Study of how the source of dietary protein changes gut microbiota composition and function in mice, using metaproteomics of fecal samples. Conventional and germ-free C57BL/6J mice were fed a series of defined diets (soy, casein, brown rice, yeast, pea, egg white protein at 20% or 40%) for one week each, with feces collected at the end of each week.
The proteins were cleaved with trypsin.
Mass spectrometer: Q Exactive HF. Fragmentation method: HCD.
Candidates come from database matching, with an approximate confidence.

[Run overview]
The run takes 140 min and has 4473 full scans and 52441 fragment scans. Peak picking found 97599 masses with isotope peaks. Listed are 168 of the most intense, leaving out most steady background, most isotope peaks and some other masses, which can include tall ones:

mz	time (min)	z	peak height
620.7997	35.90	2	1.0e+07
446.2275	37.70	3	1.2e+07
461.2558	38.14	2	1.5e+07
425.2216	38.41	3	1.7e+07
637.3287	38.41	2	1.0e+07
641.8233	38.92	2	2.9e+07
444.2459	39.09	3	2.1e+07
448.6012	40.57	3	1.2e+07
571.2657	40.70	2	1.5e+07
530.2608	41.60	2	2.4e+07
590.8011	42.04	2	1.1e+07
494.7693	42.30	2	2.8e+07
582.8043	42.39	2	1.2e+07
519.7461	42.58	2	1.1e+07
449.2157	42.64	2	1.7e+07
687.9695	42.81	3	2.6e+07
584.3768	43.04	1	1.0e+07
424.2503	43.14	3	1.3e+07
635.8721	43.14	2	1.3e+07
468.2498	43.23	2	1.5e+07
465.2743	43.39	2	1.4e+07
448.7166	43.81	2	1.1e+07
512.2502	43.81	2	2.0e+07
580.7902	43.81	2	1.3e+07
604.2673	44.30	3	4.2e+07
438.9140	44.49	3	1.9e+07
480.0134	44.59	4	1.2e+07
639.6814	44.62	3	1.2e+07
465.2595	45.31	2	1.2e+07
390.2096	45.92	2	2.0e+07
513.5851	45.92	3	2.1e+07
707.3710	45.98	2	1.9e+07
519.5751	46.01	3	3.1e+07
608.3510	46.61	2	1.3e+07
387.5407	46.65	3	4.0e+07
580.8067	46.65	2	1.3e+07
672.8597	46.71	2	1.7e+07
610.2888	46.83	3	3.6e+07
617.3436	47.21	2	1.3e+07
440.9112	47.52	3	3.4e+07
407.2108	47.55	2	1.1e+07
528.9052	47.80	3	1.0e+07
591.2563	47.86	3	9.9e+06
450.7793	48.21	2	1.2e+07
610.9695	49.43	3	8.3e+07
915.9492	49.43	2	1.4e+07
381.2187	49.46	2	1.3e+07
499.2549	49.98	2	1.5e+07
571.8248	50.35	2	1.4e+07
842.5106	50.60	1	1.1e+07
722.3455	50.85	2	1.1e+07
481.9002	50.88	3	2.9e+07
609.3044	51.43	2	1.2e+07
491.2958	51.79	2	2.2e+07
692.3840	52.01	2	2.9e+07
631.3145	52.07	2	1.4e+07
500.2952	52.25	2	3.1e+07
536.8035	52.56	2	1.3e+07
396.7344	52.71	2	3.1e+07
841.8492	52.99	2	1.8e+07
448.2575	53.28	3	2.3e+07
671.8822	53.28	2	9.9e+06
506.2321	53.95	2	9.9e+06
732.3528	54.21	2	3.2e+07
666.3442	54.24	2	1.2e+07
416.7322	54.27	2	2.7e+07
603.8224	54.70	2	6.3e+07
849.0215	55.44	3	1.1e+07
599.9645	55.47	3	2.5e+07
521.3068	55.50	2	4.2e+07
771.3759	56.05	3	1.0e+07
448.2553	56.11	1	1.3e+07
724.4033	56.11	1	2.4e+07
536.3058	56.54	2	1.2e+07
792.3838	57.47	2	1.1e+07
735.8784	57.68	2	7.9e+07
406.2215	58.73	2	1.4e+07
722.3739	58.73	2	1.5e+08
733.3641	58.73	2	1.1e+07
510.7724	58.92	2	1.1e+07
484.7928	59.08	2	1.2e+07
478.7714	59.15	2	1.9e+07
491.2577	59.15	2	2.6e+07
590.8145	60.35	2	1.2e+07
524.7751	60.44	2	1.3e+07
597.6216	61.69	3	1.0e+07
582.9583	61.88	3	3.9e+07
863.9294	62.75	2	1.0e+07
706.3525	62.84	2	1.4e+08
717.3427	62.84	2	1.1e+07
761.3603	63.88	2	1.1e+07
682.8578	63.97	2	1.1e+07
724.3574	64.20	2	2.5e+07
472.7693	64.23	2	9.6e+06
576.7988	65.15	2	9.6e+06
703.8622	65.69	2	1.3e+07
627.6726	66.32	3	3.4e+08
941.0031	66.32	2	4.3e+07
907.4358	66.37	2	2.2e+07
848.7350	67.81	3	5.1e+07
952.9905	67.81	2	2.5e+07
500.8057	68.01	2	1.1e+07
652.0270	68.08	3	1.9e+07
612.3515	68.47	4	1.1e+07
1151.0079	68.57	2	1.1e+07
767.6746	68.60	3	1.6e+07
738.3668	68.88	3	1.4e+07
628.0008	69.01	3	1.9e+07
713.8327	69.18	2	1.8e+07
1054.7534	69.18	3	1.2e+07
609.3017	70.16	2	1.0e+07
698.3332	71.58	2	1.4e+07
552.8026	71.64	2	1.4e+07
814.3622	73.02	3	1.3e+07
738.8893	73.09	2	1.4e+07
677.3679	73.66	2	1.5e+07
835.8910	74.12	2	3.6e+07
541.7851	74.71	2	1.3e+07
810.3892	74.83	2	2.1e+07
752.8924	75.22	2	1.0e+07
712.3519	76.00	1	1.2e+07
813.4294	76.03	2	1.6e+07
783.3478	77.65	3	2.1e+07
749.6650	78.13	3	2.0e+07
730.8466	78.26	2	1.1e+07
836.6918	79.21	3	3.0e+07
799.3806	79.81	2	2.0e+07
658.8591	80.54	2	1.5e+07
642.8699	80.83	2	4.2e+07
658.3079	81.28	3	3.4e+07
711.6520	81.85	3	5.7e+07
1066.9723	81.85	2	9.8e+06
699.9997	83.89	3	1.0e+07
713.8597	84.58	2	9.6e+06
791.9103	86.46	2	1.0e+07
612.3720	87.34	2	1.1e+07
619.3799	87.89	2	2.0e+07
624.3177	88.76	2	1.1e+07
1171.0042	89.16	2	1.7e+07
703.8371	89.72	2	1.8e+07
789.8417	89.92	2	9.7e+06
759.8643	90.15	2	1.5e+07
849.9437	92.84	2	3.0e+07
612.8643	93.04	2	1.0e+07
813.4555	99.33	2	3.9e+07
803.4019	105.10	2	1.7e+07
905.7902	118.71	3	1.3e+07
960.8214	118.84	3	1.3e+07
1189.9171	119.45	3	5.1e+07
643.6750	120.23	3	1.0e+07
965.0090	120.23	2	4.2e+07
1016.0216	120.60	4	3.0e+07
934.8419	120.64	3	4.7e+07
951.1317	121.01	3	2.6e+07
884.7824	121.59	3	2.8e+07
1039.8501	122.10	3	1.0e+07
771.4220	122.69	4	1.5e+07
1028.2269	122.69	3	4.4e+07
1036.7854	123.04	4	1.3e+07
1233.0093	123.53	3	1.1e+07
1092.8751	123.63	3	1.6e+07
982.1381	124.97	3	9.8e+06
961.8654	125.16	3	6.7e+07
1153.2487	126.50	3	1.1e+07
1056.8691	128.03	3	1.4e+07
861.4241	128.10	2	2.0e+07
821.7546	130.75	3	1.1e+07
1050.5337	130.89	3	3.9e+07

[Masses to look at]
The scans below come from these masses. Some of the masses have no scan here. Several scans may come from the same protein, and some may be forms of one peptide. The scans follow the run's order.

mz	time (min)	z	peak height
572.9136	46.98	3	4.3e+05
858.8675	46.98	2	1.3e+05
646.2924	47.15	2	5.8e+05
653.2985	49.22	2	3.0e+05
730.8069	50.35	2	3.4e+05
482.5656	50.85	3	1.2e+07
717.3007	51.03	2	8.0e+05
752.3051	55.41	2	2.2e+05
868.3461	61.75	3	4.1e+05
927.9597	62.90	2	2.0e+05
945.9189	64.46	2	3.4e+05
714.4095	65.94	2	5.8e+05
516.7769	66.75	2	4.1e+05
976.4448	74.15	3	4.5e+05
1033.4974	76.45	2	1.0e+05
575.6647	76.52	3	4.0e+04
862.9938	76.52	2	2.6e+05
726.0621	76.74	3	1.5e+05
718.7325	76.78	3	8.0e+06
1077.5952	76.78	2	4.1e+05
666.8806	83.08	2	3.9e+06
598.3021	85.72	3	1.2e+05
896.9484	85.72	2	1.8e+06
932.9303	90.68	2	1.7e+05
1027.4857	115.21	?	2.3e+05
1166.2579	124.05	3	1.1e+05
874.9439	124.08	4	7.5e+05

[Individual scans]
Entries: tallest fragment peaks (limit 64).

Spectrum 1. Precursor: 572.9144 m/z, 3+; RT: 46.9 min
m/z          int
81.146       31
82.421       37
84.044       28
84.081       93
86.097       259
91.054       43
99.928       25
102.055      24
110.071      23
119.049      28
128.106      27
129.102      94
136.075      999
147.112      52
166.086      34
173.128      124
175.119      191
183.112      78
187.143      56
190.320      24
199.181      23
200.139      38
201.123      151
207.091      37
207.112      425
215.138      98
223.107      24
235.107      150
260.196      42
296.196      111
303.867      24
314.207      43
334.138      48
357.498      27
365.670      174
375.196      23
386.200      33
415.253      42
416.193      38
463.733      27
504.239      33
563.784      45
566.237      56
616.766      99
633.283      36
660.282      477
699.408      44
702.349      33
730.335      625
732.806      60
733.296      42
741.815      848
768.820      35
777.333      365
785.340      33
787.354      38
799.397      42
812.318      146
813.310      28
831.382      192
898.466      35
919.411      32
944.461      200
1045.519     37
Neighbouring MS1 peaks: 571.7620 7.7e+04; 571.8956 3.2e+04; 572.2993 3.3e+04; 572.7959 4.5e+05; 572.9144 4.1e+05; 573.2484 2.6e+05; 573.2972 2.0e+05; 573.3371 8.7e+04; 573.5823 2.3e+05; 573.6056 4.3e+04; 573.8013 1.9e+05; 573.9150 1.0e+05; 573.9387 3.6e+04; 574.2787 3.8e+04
Top candidate: YAYSTYRPC(cam)C(cam)YGR - 99%
From: Keratin associated protein 22-2 (Krtap22-2, J3QNX6, Mus musculus) (or a close relative), a common contaminant
Peak labels: 175.119: y1, 812.318: y6, 566.237: y8^2, 616.766: y9^2, 660.282: y10^2, 741.815: y11^2, 777.333: y12^2, 235.107: b2, 732.806: y11-18^2, 733.296: y11-17^2, 768.820: y12-17^2, 207.112: a2, 136.075: imm(Y)
Probable second peptide in the scan: VTLTPEEEAR, charge 2, m/z 572.80; its peaks: 201.123: b2, 314.207: b3, 375.196: y3, 415.253: b4, 504.239: y4, 633.283: y5, 730.335: y6, 831.382: y7, 944.461: y8, 1045.519: y9

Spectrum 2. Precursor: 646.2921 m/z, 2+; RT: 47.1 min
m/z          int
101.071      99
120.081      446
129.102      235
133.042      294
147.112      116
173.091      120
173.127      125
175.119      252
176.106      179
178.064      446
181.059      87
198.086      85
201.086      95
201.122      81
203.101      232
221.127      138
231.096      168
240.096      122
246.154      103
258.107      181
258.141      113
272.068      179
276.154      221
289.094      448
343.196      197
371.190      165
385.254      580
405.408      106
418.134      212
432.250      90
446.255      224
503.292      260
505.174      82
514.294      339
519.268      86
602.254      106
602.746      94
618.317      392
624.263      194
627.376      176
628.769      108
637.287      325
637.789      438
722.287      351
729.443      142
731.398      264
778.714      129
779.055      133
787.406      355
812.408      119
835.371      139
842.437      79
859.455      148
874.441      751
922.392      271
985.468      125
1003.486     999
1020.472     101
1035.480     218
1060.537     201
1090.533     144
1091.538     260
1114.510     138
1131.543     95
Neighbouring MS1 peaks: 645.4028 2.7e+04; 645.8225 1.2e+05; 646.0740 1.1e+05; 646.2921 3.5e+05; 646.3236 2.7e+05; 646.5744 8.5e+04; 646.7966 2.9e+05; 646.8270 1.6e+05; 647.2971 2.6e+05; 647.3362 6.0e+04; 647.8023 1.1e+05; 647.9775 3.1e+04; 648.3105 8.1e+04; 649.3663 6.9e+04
Top candidate: C(cam)QESC(cam)IEPIR - 99%
From: Keratin-associated protein (Krtap13-23, A0A571BEP9, Mus musculus) (or a close relative), a common contaminant
Peak labels: 175.119: y1, 385.254: y3, 514.294: y4, 627.376: y5, 787.406: y6, 874.441: y7, 1003.486: y8, 1131.543: y9, 289.094: b2, 418.134: b3, 505.174: b4, 985.468: y8-18, 1114.510: y9-17, 272.068: b2-17, 133.042: a1, 637.287: precursor-18^2, 637.789: precursor-17^2, 240.096: int(QE-18), 258.107: int(QE), 101.071: imm(Q)

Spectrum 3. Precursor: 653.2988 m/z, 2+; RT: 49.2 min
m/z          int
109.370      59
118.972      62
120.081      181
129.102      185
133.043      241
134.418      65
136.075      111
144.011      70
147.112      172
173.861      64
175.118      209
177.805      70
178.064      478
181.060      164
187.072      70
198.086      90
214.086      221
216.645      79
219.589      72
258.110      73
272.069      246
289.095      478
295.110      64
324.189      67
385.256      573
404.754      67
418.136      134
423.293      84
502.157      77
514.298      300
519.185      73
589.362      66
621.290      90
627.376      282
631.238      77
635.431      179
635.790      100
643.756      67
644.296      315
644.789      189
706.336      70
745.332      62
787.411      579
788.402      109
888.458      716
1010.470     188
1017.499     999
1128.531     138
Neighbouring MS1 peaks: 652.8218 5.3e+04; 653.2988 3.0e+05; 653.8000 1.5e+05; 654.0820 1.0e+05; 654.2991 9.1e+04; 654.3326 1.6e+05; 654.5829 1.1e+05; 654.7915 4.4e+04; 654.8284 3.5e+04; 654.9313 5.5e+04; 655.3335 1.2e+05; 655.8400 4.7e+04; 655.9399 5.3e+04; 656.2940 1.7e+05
Top candidate: C(cam)QETC(cam)IEPIR - 99%
From: Keratin-associated protein (Krtap13-23, A0A571BEP9, Mus musculus) (or a close relative), a common contaminant
Peak labels: 175.118: y1, 385.256: y3, 514.298: y4, 627.376: y5, 787.411: y6, 888.458: y7, 1017.499: y8, 289.095: b2, 418.136: b3, 519.185: b4, 1128.531: y9-17, 272.069: b2-17, 502.157: b4-17, 133.043: a1, 644.296: precursor-18^2, 644.789: precursor-17^2

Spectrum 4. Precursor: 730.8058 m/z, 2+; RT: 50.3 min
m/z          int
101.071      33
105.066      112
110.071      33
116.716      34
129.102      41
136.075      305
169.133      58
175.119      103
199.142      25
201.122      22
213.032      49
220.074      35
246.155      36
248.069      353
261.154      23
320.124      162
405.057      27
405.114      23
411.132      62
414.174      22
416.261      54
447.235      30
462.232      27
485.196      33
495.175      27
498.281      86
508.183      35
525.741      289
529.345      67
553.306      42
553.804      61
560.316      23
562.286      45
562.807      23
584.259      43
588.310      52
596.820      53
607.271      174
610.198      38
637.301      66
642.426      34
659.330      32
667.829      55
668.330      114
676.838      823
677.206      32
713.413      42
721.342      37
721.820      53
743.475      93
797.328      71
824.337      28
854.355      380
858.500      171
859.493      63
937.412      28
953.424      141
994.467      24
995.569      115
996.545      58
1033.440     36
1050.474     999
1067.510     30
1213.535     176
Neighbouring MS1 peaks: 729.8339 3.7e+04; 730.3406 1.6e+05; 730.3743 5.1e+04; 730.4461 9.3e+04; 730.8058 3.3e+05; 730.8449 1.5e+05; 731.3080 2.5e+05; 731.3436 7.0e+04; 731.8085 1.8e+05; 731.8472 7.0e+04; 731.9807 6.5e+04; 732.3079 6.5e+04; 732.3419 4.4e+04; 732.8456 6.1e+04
Top candidate: SC(cam)YPVGC(cam)GNSGFR - 99%
From: Keratin-associated protein (Krtap13-23, A0A571BEP9, Mus musculus) (or a close relative), a common contaminant
Peak labels: 175.119: y1, 637.301: y6, 797.328: y7, 854.355: y8, 953.424: y9, 1050.474: y10, 525.741: y10^2, 1213.535: y11, 607.271: y11^2, 248.069: b2, 411.132: b3, 508.183: b4, 1033.440: y10-17, 220.074: a2, 136.075: imm(Y)

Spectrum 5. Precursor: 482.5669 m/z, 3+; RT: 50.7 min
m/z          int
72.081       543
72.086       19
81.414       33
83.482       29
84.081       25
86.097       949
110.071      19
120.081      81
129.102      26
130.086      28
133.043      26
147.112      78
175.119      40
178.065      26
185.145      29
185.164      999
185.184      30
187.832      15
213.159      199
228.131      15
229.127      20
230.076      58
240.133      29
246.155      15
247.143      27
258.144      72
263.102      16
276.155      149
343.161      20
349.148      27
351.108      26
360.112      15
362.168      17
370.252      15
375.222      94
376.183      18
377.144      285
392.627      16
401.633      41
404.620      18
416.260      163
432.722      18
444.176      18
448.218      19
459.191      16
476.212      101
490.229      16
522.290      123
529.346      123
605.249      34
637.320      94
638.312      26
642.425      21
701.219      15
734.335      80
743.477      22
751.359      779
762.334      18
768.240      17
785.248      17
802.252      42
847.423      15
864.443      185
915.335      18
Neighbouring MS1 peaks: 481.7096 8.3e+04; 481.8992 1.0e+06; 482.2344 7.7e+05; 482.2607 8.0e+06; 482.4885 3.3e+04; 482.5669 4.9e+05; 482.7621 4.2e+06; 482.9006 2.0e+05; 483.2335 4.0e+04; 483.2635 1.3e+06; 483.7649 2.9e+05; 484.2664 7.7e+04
Top candidate: VFDYGLDSSSVEK - 60% or something else - 40%
From: Rad21/Rec8-like protein N-terminal domain-containing protein (LOC100809967, K7LFX4, Glycine max), if the peptide is right
Peak labels: 147.112: y1, 276.155: y2, 375.222: y3, 751.359: y7, 376.183: y7^2, 864.443: y8, 432.722: y8^2, 247.143: b2, 362.168: b3, 129.102: y1-18, 130.086: y1-17, 258.144: y2-18, 263.102: int(FD), 72.081: imm(V), 84.081: imm(K-17), 86.097: imm(L/I), 120.081: imm(F)
Probable second peptide in the scan: C(cam)C(cam)QHDTILGIAR, charge 3, m/z 481.90; its peaks: 175.119: y1, 246.155: y2, 416.260: y4, 529.346: y5, 642.425: y6, 743.477: y7

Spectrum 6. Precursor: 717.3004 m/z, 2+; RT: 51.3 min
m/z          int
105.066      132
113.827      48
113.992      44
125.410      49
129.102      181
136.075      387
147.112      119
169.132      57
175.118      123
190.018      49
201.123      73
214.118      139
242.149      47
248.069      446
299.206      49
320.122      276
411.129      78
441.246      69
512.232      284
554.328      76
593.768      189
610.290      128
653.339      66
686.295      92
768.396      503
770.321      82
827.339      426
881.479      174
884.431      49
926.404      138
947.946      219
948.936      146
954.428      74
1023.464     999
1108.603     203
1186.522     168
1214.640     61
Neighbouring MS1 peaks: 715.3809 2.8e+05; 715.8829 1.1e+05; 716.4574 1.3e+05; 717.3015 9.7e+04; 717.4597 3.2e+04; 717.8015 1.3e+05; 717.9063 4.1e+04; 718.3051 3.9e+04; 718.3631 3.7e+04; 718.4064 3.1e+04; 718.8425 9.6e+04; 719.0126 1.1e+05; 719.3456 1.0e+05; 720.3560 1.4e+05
Top candidate: SC(cam)YPVGC(cam)GSSGFR - 99%
From: a variant or close relative of Keratin-associated protein (Krtap13-23, A0A571BEP9, Mus musculus), a common contaminant
Peak labels: 175.118: y1, 610.290: y6, 770.321: y7, 827.339: y8, 926.404: y9, 1023.464: y10, 512.232: y10^2, 1186.522: y11, 593.768: y11^2, 248.069: b2, 411.129: b3, 136.075: imm(Y)

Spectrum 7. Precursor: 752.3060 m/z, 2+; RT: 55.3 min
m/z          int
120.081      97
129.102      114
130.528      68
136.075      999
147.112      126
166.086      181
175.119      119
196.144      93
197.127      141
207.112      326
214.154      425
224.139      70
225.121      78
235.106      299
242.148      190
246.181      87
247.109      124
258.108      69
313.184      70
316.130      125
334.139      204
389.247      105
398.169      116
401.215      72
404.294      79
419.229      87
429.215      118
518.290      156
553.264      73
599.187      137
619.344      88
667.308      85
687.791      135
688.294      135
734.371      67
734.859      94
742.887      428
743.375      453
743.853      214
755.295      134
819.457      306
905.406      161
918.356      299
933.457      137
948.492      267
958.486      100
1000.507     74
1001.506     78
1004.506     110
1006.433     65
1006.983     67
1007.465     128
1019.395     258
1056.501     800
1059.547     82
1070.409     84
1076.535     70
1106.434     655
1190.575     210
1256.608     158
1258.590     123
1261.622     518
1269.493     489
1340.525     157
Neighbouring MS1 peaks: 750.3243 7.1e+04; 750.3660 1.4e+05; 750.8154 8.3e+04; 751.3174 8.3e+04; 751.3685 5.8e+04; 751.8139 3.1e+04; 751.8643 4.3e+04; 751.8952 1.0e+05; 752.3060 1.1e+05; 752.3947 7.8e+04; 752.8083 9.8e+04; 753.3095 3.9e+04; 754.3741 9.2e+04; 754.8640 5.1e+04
Top candidate: YAYSTYRPC(cam)C(cam)Y - 99%
From: Keratin associated protein 22-2 (Krtap22-2, J3QNX6, Mus musculus) (or a close relative), a common contaminant
Peak labels: 599.187: y4, 755.295: y5, 918.356: y6, 1019.395: y7, 1106.434: y8, 1269.493: y9, 1340.525: y10, 235.106: b2, 398.169: b3, 905.406: b7, 207.112: a2, 136.075: imm(Y)

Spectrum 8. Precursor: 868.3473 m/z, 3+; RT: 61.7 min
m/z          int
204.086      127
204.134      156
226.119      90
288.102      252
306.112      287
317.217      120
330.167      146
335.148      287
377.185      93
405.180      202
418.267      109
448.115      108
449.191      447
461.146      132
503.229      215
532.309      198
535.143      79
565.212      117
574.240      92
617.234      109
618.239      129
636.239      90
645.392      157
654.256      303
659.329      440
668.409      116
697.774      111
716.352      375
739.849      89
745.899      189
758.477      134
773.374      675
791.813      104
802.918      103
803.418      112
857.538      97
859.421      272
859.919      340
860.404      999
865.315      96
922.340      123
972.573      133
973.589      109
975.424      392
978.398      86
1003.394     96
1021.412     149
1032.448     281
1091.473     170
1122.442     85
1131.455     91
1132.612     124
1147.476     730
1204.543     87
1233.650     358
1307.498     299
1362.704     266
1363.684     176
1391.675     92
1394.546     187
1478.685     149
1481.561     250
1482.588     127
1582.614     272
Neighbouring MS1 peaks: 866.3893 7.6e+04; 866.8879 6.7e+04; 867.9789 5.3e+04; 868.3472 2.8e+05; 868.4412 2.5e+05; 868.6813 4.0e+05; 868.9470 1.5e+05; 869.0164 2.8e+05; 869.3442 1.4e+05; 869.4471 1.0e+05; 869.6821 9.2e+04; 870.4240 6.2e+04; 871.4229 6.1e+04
Top candidate: SSMVC(cam)AGGDGVTSSC(cam)N(deam)GDSGGPLNC(cam)R - 99%
From: Chymotrypsin-like elastase family member 2A (Cela2a, P05208, Mus musculus)
Peak labels: 335.148: y2, 449.191: y3, 659.329: y5, 330.167: y5^2, 716.352: y6, 773.374: y7, 860.404: y8, 975.424: y9, 1032.448: y10, 1147.476: y11, 574.240: y11^2, 1307.498: y12, 654.256: y12^2, 1394.546: y13, 697.774: y13^2, 1481.561: y14, 1582.614: y15, 791.813: y15^2, 306.112: b3, 405.180: b4, 565.212: b5, 636.239: b6, 865.315: b9, 922.340: b10, 1021.412: b11, 1122.442: b12, 288.102: b3-18, 618.239: b6-18, 1003.394: b11-18, 377.185: a4, 448.115: int(C(cam)N(deam)GD)

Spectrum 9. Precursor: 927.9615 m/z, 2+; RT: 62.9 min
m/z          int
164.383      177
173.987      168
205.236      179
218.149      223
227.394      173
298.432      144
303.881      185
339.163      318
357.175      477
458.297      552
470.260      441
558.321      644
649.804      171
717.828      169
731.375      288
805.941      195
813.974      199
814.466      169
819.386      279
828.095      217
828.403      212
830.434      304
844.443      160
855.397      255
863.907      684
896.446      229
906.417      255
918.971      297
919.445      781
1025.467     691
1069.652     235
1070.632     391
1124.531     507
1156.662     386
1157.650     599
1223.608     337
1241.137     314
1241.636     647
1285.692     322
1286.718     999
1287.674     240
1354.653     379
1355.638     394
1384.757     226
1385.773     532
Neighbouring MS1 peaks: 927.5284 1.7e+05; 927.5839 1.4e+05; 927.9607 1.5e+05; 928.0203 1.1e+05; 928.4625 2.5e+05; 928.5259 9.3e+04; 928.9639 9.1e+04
Top candidate: KGESVMVVPTLSEEEAK with a sodium ion in place of a proton (+21.982 Da) (unlocalised) - 40% or something else - 60%
From: Peroxiredoxin-6 (Prdx6, O08709, Mus musculus), if the peptide is right
Peak labels: 218.149: y2, 1025.467: y9, 1124.531: y10, 1223.608: y11, 1354.653: y12, 863.907: y16^2, 731.375: b7, 830.434: b8, 819.386: b15^2, 855.397: y16-17^2, 919.445: precursor-17^2

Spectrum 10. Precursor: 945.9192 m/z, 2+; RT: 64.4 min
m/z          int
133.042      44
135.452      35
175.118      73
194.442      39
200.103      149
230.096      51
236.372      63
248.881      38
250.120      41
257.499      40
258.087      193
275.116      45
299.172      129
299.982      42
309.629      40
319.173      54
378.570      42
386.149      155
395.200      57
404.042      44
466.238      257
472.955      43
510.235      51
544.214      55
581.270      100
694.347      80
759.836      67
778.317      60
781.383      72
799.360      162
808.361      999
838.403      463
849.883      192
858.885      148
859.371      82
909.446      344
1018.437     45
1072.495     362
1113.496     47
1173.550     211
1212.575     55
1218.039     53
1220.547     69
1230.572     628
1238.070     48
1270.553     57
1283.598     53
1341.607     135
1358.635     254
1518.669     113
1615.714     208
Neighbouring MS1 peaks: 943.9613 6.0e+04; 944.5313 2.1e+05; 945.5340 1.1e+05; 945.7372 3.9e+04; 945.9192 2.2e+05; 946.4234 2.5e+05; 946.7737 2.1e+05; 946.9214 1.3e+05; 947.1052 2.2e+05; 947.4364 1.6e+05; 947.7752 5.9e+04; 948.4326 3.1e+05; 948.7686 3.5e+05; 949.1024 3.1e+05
Top candidate: SSTPC(cam)QGTYAGSLDFGSR - 99%
From: Keratin-associated protein (Krtap13-23, A0A571BEP9, Mus musculus) (or a close relative), a common contaminant
Peak labels: 175.118: y1, 319.173: y3, 466.238: y4, 581.270: y5, 694.347: y6, 781.383: y7, 838.403: y8, 909.446: y9, 1072.495: y10, 1173.550: y11, 1230.572: y12, 1358.635: y13, 1518.669: y14, 759.836: y14^2, 1615.714: y15, 808.361: y15^2, 858.885: y16^2, 1212.575: y12-18, 1341.607: y13-17, 799.360: y15-18^2, 849.883: y16-18^2, 386.149: int(PC(cam)Q), 544.214: int(PC(cam)QGT), 133.042: imm(C(cam))

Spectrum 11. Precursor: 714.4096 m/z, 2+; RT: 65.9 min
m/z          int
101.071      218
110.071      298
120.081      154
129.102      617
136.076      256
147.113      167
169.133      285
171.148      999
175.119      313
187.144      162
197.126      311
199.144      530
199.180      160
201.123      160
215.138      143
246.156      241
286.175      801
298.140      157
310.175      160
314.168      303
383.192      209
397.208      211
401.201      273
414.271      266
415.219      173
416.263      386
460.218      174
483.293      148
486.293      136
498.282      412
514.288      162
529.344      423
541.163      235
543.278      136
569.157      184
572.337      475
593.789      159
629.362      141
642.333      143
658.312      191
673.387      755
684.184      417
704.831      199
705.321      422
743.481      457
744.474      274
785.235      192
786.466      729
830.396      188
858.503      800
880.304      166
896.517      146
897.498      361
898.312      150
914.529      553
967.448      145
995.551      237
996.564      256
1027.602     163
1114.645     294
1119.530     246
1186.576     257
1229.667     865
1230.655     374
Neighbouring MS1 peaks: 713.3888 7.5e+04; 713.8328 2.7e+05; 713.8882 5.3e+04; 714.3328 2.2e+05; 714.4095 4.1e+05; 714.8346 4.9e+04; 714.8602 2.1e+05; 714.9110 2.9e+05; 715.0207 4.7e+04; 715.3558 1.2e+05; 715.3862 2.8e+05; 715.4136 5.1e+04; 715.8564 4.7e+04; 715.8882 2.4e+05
Top candidate: VVDSLQLTGTKPVA - 99%
From: Peroxiredoxin-6 (Prdx6, O08709, Mus musculus)
Peak labels: 286.175: y3, 414.271: y4, 572.337: y6, 673.387: y7, 786.466: y8, 914.529: y9, 1027.602: y10, 1114.645: y11, 1229.667: y12, 199.144: b2, 314.168: b3, 401.201: b4, 514.288: b5, 642.333: b6, 896.517: y9-18, 897.498: y9-17, 383.192: b4-18, 171.148: a2, 486.293: a5, 169.133: int(PV-28), 187.144: int(LT-28), 197.126: int(PV), 201.123: int(SL), 215.138: int(LT), 415.219: int(VDSL), 101.071: imm(Q)

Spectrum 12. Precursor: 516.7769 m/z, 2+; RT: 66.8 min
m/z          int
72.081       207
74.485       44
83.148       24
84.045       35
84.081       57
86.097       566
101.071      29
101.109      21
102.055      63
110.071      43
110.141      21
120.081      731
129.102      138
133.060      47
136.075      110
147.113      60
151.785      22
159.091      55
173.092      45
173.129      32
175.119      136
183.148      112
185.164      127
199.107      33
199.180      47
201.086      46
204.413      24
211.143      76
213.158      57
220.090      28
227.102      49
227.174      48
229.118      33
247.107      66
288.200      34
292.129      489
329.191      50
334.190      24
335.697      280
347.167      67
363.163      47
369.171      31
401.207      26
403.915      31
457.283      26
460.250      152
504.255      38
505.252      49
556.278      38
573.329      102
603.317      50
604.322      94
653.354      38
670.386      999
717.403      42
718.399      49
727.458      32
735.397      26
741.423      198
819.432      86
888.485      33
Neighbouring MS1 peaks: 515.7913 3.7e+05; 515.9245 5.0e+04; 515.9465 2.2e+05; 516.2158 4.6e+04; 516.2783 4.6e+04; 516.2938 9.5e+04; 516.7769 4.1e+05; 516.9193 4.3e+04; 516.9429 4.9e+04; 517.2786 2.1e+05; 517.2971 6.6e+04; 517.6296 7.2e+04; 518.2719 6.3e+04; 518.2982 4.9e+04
Top candidate: SGFAPTPSLR - 99%
From: NGR2 (GLYMA_16G009400, A0A0R0FSH9, Glycine max)
Peak labels: 175.119: y1, 288.200: y2, 573.329: y5, 670.386: y6, 335.697: y6^2, 741.423: y7, 888.485: y8, 292.129: b3, 363.163: b4, 653.354: y6-17, 199.107: int(PT), 86.097: imm(L/I), 120.081: imm(F)

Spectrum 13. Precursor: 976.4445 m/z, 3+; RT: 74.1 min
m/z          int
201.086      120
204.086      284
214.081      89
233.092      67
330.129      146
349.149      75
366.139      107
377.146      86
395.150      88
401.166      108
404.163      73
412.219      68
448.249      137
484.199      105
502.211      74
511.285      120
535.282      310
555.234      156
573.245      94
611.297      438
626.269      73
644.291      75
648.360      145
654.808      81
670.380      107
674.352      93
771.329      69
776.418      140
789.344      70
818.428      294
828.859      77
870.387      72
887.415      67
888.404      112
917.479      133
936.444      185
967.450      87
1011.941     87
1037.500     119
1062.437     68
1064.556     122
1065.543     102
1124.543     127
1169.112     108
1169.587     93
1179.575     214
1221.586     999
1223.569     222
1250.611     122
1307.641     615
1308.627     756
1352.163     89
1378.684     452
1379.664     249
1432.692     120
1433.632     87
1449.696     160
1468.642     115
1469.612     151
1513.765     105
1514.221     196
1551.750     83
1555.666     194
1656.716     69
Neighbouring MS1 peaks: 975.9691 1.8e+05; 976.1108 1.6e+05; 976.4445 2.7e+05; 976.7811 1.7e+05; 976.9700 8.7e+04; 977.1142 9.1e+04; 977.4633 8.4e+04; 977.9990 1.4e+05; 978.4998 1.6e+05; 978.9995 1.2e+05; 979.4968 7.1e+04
Top candidate: GSSYPSNLVYTTTSC(cam)SPSTC(cam)QLSSSVR via the M+1 peak - 95%
From: Keratin-associated protein (Krtap13-23, A0A571BEP9, Mus musculus) (or a close relative), a common contaminant
Peak labels: 448.249: y4, 535.282: y5, 648.360: y6, 776.418: y7, 936.444: y8, 1037.500: y9, 1124.543: y10, 1221.586: y11, 611.297: y11^2, 1308.627: y12, 654.808: y12^2, 1468.642: y13, 1555.666: y14, 1656.716: y15, 828.859: y15^2, 395.150: b4, 870.387: y16-18^2, 214.081: b3-18, 377.146: b4-18, 789.344: b8-17, 887.415: b9-18, 888.404: b9-17, 511.285: int(PSNLV)

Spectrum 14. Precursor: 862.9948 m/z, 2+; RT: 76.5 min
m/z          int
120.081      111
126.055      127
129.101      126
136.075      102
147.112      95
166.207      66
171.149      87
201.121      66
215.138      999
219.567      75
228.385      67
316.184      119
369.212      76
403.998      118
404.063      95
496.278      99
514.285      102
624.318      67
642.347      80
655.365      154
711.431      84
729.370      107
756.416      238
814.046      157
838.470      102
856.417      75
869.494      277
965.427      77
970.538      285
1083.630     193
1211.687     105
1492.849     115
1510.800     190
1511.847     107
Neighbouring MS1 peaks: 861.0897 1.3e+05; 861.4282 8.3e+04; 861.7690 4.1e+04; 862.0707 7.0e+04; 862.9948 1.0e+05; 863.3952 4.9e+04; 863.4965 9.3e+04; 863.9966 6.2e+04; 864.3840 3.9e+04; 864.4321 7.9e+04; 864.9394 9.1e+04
Against scan 11, the neutral mass is about 297.17 Da heavier. Shared peaks include that scan's b5 and b6. Shifted by that mass: that scan's y4 to 711.431 (y7 here), y6 to 869.494 (y9 here), y7 to 970.538 (y10 here), y8 to 1083.630 (y11 here), y9 to 1211.687 (y12 here).
Top candidate: VVDSLQLTGTKPVATPV - 90%
From: Peroxiredoxin-6 (Prdx6, O08709, Mus musculus)
Peak labels: 215.138: y2, 316.184: y3, 711.431: y7, 869.494: y9, 970.538: y10, 1083.630: y11, 1211.687: y12, 514.285: b5, 642.347: b6, 369.212: y4-18, 496.278: b5-18, 624.318: b6-18, 838.470: b8-18, 1492.849: b15-18, 171.149: a2, 201.121: int(SL)

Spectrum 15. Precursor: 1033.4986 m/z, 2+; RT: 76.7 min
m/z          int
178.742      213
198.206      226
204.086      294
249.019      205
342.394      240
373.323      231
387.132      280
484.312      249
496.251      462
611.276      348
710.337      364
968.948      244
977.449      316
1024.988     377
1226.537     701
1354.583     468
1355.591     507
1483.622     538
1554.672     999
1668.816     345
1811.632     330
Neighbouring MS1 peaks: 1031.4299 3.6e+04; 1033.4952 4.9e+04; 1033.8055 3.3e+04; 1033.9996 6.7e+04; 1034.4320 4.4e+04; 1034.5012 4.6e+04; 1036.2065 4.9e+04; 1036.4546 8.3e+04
Top candidate: LPTSLAEQC(cam)QEVVDTYGR - 90%
From: Prosaposin (PSAP, A1L555, Bos taurus)
Peak labels: 496.251: y4, 611.276: y5, 710.337: y6, 1226.537: y10, 1354.583: y11, 1483.622: y12, 1554.672: y13, 1024.988: precursor-17^2, 1355.591: y11 M+1

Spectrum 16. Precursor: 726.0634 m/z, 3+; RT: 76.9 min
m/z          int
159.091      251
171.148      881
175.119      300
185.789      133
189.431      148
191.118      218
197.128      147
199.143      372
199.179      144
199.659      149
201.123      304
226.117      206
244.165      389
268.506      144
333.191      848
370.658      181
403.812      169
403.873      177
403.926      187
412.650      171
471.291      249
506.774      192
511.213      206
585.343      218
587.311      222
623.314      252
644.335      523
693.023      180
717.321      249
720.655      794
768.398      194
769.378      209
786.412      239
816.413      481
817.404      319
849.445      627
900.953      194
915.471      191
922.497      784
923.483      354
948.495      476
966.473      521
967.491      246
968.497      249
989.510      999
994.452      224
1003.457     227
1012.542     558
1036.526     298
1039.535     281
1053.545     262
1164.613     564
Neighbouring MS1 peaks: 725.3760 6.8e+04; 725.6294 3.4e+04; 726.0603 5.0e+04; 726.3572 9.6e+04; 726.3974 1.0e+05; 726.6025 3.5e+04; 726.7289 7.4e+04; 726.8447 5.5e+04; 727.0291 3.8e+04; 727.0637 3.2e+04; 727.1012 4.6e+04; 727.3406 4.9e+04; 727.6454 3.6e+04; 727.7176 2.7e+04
Top candidate: VVDSLQLTGTKPVATPVDWK plus a sodium ion in place of a proton (+21.982 Da), site not determined - 40% or something else - 60%
From: Peroxiredoxin-6 (Prdx6, O08709, Mus musculus), if the peptide is right
Peak labels: 333.191: y2, 644.335: y5, 816.413: y7, 1012.542: y9, 506.774: y9^2, 989.510: y18^2, 199.143: b2, 1036.526: b10, 1164.613: b11, 922.497: b18^2, 171.148: a2, 159.091: imm(W)

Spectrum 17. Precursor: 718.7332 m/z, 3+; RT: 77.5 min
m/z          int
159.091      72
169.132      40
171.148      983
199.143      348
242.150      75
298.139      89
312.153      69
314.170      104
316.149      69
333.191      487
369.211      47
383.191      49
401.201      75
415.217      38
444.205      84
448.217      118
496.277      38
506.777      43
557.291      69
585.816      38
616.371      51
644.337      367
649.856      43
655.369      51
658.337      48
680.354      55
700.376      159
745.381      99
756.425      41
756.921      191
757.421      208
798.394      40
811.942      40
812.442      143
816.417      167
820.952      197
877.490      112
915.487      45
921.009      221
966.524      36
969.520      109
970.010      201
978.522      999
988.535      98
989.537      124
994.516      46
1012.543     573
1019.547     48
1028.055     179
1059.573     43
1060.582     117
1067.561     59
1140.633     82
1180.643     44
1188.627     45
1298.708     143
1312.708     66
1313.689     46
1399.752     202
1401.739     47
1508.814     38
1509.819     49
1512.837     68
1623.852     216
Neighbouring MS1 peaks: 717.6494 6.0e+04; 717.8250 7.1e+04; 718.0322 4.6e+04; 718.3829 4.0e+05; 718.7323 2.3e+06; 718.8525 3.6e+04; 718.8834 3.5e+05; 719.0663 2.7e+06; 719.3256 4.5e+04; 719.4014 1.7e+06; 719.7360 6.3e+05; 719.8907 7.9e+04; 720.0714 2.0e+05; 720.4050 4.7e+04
Against scan 14, this peptide measures about 429.20 Da heavier. Moved by the same mass: that scan's y2 to 644.337 (y5 here), y3 to 745.381 (y6 here), y7 to 1140.633 (y10 here), y9 to 1298.708 (y12 here), y10 to 1399.752 (y13 here).
Top candidate: VVDSLQLTGTKPVATPVDWK - 99%
From: Peroxiredoxin-6 (Prdx6, O08709, Mus musculus)
Peak labels: 333.191: y2, 448.217: y3, 644.337: y5, 745.381: y6, 816.417: y7, 915.487: y8, 1012.543: y9, 506.777: y9^2, 1140.633: y10, 1298.708: y12, 649.856: y12^2, 1399.752: y13, 700.376: y13^2, 1512.837: y14, 756.921: y14^2, 820.952: y15^2, 877.490: y16^2, 921.009: y17^2, 978.522: y18^2, 1028.055: y19^2, 199.143: b2, 314.170: b3, 401.201: b4, 811.942: y15-18^2, 812.442: y15-17^2, 969.520: y18-18^2, 970.010: y18-17^2, 1019.547: y19-17^2, 383.191: b4-18, 496.277: b5-18, 171.148: a2, 242.150: int(LQ), 298.139: int(DSL-18), 312.153: int(PVD), 316.149: int(DSL), 369.211: int(PVAT), 415.217: int(VDSL), 444.205: int(DSLQ), 159.091: imm(W), 757.421: y14^2 M+1

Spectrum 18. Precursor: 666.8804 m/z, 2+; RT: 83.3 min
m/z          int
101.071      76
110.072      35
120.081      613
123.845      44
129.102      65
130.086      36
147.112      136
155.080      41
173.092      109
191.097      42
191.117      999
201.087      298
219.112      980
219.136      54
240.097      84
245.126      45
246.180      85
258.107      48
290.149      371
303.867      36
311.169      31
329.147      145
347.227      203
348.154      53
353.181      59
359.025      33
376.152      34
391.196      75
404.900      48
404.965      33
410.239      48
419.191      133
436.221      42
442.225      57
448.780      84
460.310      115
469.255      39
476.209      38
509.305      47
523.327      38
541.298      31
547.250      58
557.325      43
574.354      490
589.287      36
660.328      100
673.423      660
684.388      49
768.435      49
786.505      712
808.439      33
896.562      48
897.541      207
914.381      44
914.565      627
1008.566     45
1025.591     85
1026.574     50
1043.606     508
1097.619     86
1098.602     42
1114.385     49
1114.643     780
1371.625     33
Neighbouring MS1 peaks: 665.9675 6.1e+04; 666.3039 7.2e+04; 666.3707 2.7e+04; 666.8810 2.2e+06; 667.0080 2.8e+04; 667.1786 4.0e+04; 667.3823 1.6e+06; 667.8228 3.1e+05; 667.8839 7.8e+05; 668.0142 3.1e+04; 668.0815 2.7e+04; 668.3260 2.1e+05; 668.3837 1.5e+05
Top candidate: unknown

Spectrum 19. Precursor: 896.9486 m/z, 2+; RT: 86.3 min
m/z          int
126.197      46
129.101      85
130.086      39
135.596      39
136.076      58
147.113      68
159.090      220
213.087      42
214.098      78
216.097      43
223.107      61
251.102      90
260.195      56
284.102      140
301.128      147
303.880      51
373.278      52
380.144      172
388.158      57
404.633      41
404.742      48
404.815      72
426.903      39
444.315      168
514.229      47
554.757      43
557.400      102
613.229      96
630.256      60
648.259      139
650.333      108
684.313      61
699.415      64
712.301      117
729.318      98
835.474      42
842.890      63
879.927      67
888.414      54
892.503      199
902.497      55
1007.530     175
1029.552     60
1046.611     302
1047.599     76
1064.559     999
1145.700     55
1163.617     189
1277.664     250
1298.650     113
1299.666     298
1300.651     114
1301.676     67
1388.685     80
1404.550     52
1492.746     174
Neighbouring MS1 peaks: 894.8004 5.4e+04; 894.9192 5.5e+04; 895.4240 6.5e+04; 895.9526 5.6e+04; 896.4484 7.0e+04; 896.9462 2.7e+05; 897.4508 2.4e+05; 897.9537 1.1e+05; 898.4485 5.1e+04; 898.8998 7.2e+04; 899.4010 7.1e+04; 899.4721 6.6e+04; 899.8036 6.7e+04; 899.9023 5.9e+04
Top candidate: WNSQNVGN(deam)GYDIALIK - 99%
From: Chymotrypsin-like elastase family member 2A (Cela2a, P05208, Mus musculus)
Peak labels: 147.113: y1, 260.195: y2, 373.278: y3, 444.315: y4, 557.400: y5, 835.474: y7, 892.503: y8, 1007.530: y9, 1064.559: y10, 1163.617: y11, 1277.664: y12, 1492.746: y14, 301.128: b2, 388.158: b3, 630.256: b5, 729.318: b6, 129.101: y1-18, 130.086: y1-17, 1388.685: y13-17, 284.102: b2-17, 613.229: b5-17, 712.301: b6-17, 888.414: precursor-17^2, 216.097: int(SQ), 136.076: imm(Y), 159.090: imm(W)

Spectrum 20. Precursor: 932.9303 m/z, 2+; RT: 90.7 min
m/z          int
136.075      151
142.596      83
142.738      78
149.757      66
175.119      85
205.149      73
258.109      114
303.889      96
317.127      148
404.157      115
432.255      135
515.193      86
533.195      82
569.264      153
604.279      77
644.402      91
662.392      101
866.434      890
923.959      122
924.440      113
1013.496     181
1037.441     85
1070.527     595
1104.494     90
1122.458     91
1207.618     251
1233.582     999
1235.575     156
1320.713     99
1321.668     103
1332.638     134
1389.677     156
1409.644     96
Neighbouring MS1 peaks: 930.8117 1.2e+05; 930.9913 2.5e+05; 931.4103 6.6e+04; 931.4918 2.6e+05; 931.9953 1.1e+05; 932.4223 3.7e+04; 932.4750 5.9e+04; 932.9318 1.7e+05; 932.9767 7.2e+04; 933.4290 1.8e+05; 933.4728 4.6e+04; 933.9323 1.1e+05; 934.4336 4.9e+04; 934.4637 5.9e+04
Top candidate: SLDC(cam)GVYGFPSLSYGSR - 99%
From: Keratin-associated protein (Krtap13-23, A0A571BEP9, Mus musculus) (or a close relative), a common contaminant
Peak labels: 175.119: y1, 569.264: y5, 866.434: y8, 1013.496: y9, 1070.527: y10, 1233.582: y11, 1332.638: y12, 1389.677: y13, 533.195: b5, 515.193: b5-18, 317.127: int(C(cam)GV), 136.075: imm(Y)

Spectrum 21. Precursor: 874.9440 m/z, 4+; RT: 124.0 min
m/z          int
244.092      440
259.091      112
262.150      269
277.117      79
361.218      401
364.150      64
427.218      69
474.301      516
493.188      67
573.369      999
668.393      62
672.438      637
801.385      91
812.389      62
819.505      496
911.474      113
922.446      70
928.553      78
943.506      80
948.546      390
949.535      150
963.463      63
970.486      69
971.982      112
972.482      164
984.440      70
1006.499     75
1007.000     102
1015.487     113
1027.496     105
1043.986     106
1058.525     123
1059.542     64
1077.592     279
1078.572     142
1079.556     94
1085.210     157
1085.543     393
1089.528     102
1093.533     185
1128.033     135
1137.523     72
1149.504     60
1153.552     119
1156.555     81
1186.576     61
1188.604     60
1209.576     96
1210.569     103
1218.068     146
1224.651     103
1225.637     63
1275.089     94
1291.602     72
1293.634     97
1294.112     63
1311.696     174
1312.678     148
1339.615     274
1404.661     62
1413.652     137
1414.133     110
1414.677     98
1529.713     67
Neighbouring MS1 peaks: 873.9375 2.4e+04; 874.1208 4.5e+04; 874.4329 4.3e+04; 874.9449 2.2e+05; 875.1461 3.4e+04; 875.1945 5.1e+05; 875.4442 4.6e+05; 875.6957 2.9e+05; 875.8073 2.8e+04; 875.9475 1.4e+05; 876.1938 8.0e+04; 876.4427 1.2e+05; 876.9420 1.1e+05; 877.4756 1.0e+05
Top candidate: DQPTIDKIFQDLDADKDGAVSFEEFVVLVSR - 90%
From: Protein S100-A12 (S100A12, P79105, Bos taurus)
Peak labels: 262.150: y2, 361.218: y3, 474.301: y4, 573.369: y5, 672.438: y6, 819.505: y7, 948.546: y8, 1077.592: y9, 1224.651: y10, 1311.696: y11, 1293.634: y23^2, 1085.210: y29^3, 244.092: b2, 911.474: b8, 922.446: b16^2, 1043.986: b19^2, 1093.533: b20^2, 1210.569: b22^2, 1275.089: b23^2, 1339.615: b24^2, 1128.033: b21-18^2, 1404.661: b25-17^2, 259.091: int(EE), 277.117: int(FE), 364.150: int(SFE), 427.218: int(PTID), 493.188: int(SFEE), 668.393: int(PTIDKI), 1085.543: y29^3 M+1

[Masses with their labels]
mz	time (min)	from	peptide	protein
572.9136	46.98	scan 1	YAYSTYRPC(cam)C(cam)YGR	Krtap22-2 (or a close relative), a contaminant
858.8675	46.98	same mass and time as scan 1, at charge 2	YAYSTYRPC(cam)C(cam)YGR	Krtap22-2 (or a close relative), a contaminant
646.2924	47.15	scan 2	C(cam)QESC(cam)IEPIR	Krtap13-23 (or a close relative), a contaminant
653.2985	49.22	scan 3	C(cam)QETC(cam)IEPIR	Krtap13-23 (or a close relative), a contaminant
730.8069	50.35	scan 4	SC(cam)YPVGC(cam)GNSGFR	Krtap13-23 (or a close relative), a contaminant
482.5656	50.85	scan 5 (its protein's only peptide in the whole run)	VFDYGLDSSSVEK (uncertain)	Rad21/Rec8-like protein N-terminal domain-containing protein (K7LFX4), if the peptide is right (rests on one peptide)
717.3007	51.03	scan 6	SC(cam)YPVGC(cam)GSSGFR	a variant or close relative of Krtap13-23, a contaminant
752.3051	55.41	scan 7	YAYSTYRPC(cam)C(cam)Y	Krtap22-2 (or a close relative), a contaminant
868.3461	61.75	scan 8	SSMVC(cam)AGGDGVTSSC(cam)N(deam)GDSGGPLNC(cam)R	Cela2a
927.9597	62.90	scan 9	KGESVMVVPTLSEEEAK + a sodium ion in place of a proton (+21.982 Da) (site open) (only a guess)	Prdx6, if the peptide is right
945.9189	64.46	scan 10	SSTPC(cam)QGTYAGSLDFGSR	Krtap13-23 (or a close relative), a contaminant
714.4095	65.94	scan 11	VVDSLQLTGTKPVA	Prdx6
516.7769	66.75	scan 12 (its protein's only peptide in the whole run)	SGFAPTPSLR	NGR2 (A0A0R0FSH9) (rests on one peptide)
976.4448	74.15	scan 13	GSSYPSNLVYTTTSC(cam)SPSTC(cam)QLSSSVR via the M+1 peak	Krtap13-23 (or a close relative), a contaminant
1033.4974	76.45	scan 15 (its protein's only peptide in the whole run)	LPTSLAEQC(cam)QEVVDTYGR	PSAP (rests on one peptide)
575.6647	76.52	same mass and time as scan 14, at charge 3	VVDSLQLTGTKPVATPV	Prdx6
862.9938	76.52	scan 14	VVDSLQLTGTKPVATPV	Prdx6
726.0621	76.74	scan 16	VVDSLQLTGTKPVATPVDWK plus a sodium ion in place of a proton (+21.982 Da), site not determined (only a guess)	Prdx6, if the peptide is right
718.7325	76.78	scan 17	VVDSLQLTGTKPVATPVDWK	Prdx6
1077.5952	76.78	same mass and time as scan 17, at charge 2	VVDSLQLTGTKPVATPVDWK	Prdx6
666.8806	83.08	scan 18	no label	-
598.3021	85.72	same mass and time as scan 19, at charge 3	WNSQNVGN(deam)GYDIALIK	Cela2a
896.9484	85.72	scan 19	WNSQNVGN(deam)GYDIALIK	Cela2a
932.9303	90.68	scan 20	SLDC(cam)GVYGFPSLSYGSR	Krtap13-23 (or a close relative), a contaminant
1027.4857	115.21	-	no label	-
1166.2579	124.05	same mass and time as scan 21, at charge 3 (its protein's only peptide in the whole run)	DQPTIDKIFQDLDADKDGAVSFEEFVVLVSR	S100A12 (rests on one peptide)
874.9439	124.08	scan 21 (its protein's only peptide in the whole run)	DQPTIDKIFQDLDADKDGAVSFEEFVVLVSR	S100A12 (rests on one peptide)

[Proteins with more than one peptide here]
- Scans 1 and 7: 2 peptides of Keratin associated protein 22-2 (Krtap22-2, J3QNX6, Mus musculus), a common contaminant. These scans cover residues 50-62 of its 67 residues.
- Scans 2, 3, 4, 6, 10, 13 and 20: 7 peptides of Keratin-associated protein (Krtap13-23, A0A571BEP9, Mus musculus), a common contaminant or of its close relatives.
- Scans 8 and 19: 2 peptides of Chymotrypsin-like elastase family member 2A (Cela2a, P05208, Mus musculus). These scans cover residues 113-128 and 200-225 of its 271 residues.
- Scans 11, 14 and 17: 3 peptides of Peroxiredoxin-6 (Prdx6, O08709, Mus musculus). These scans cover residues 163-182 of its 224 residues. Scans 9 and 16 may belong here too.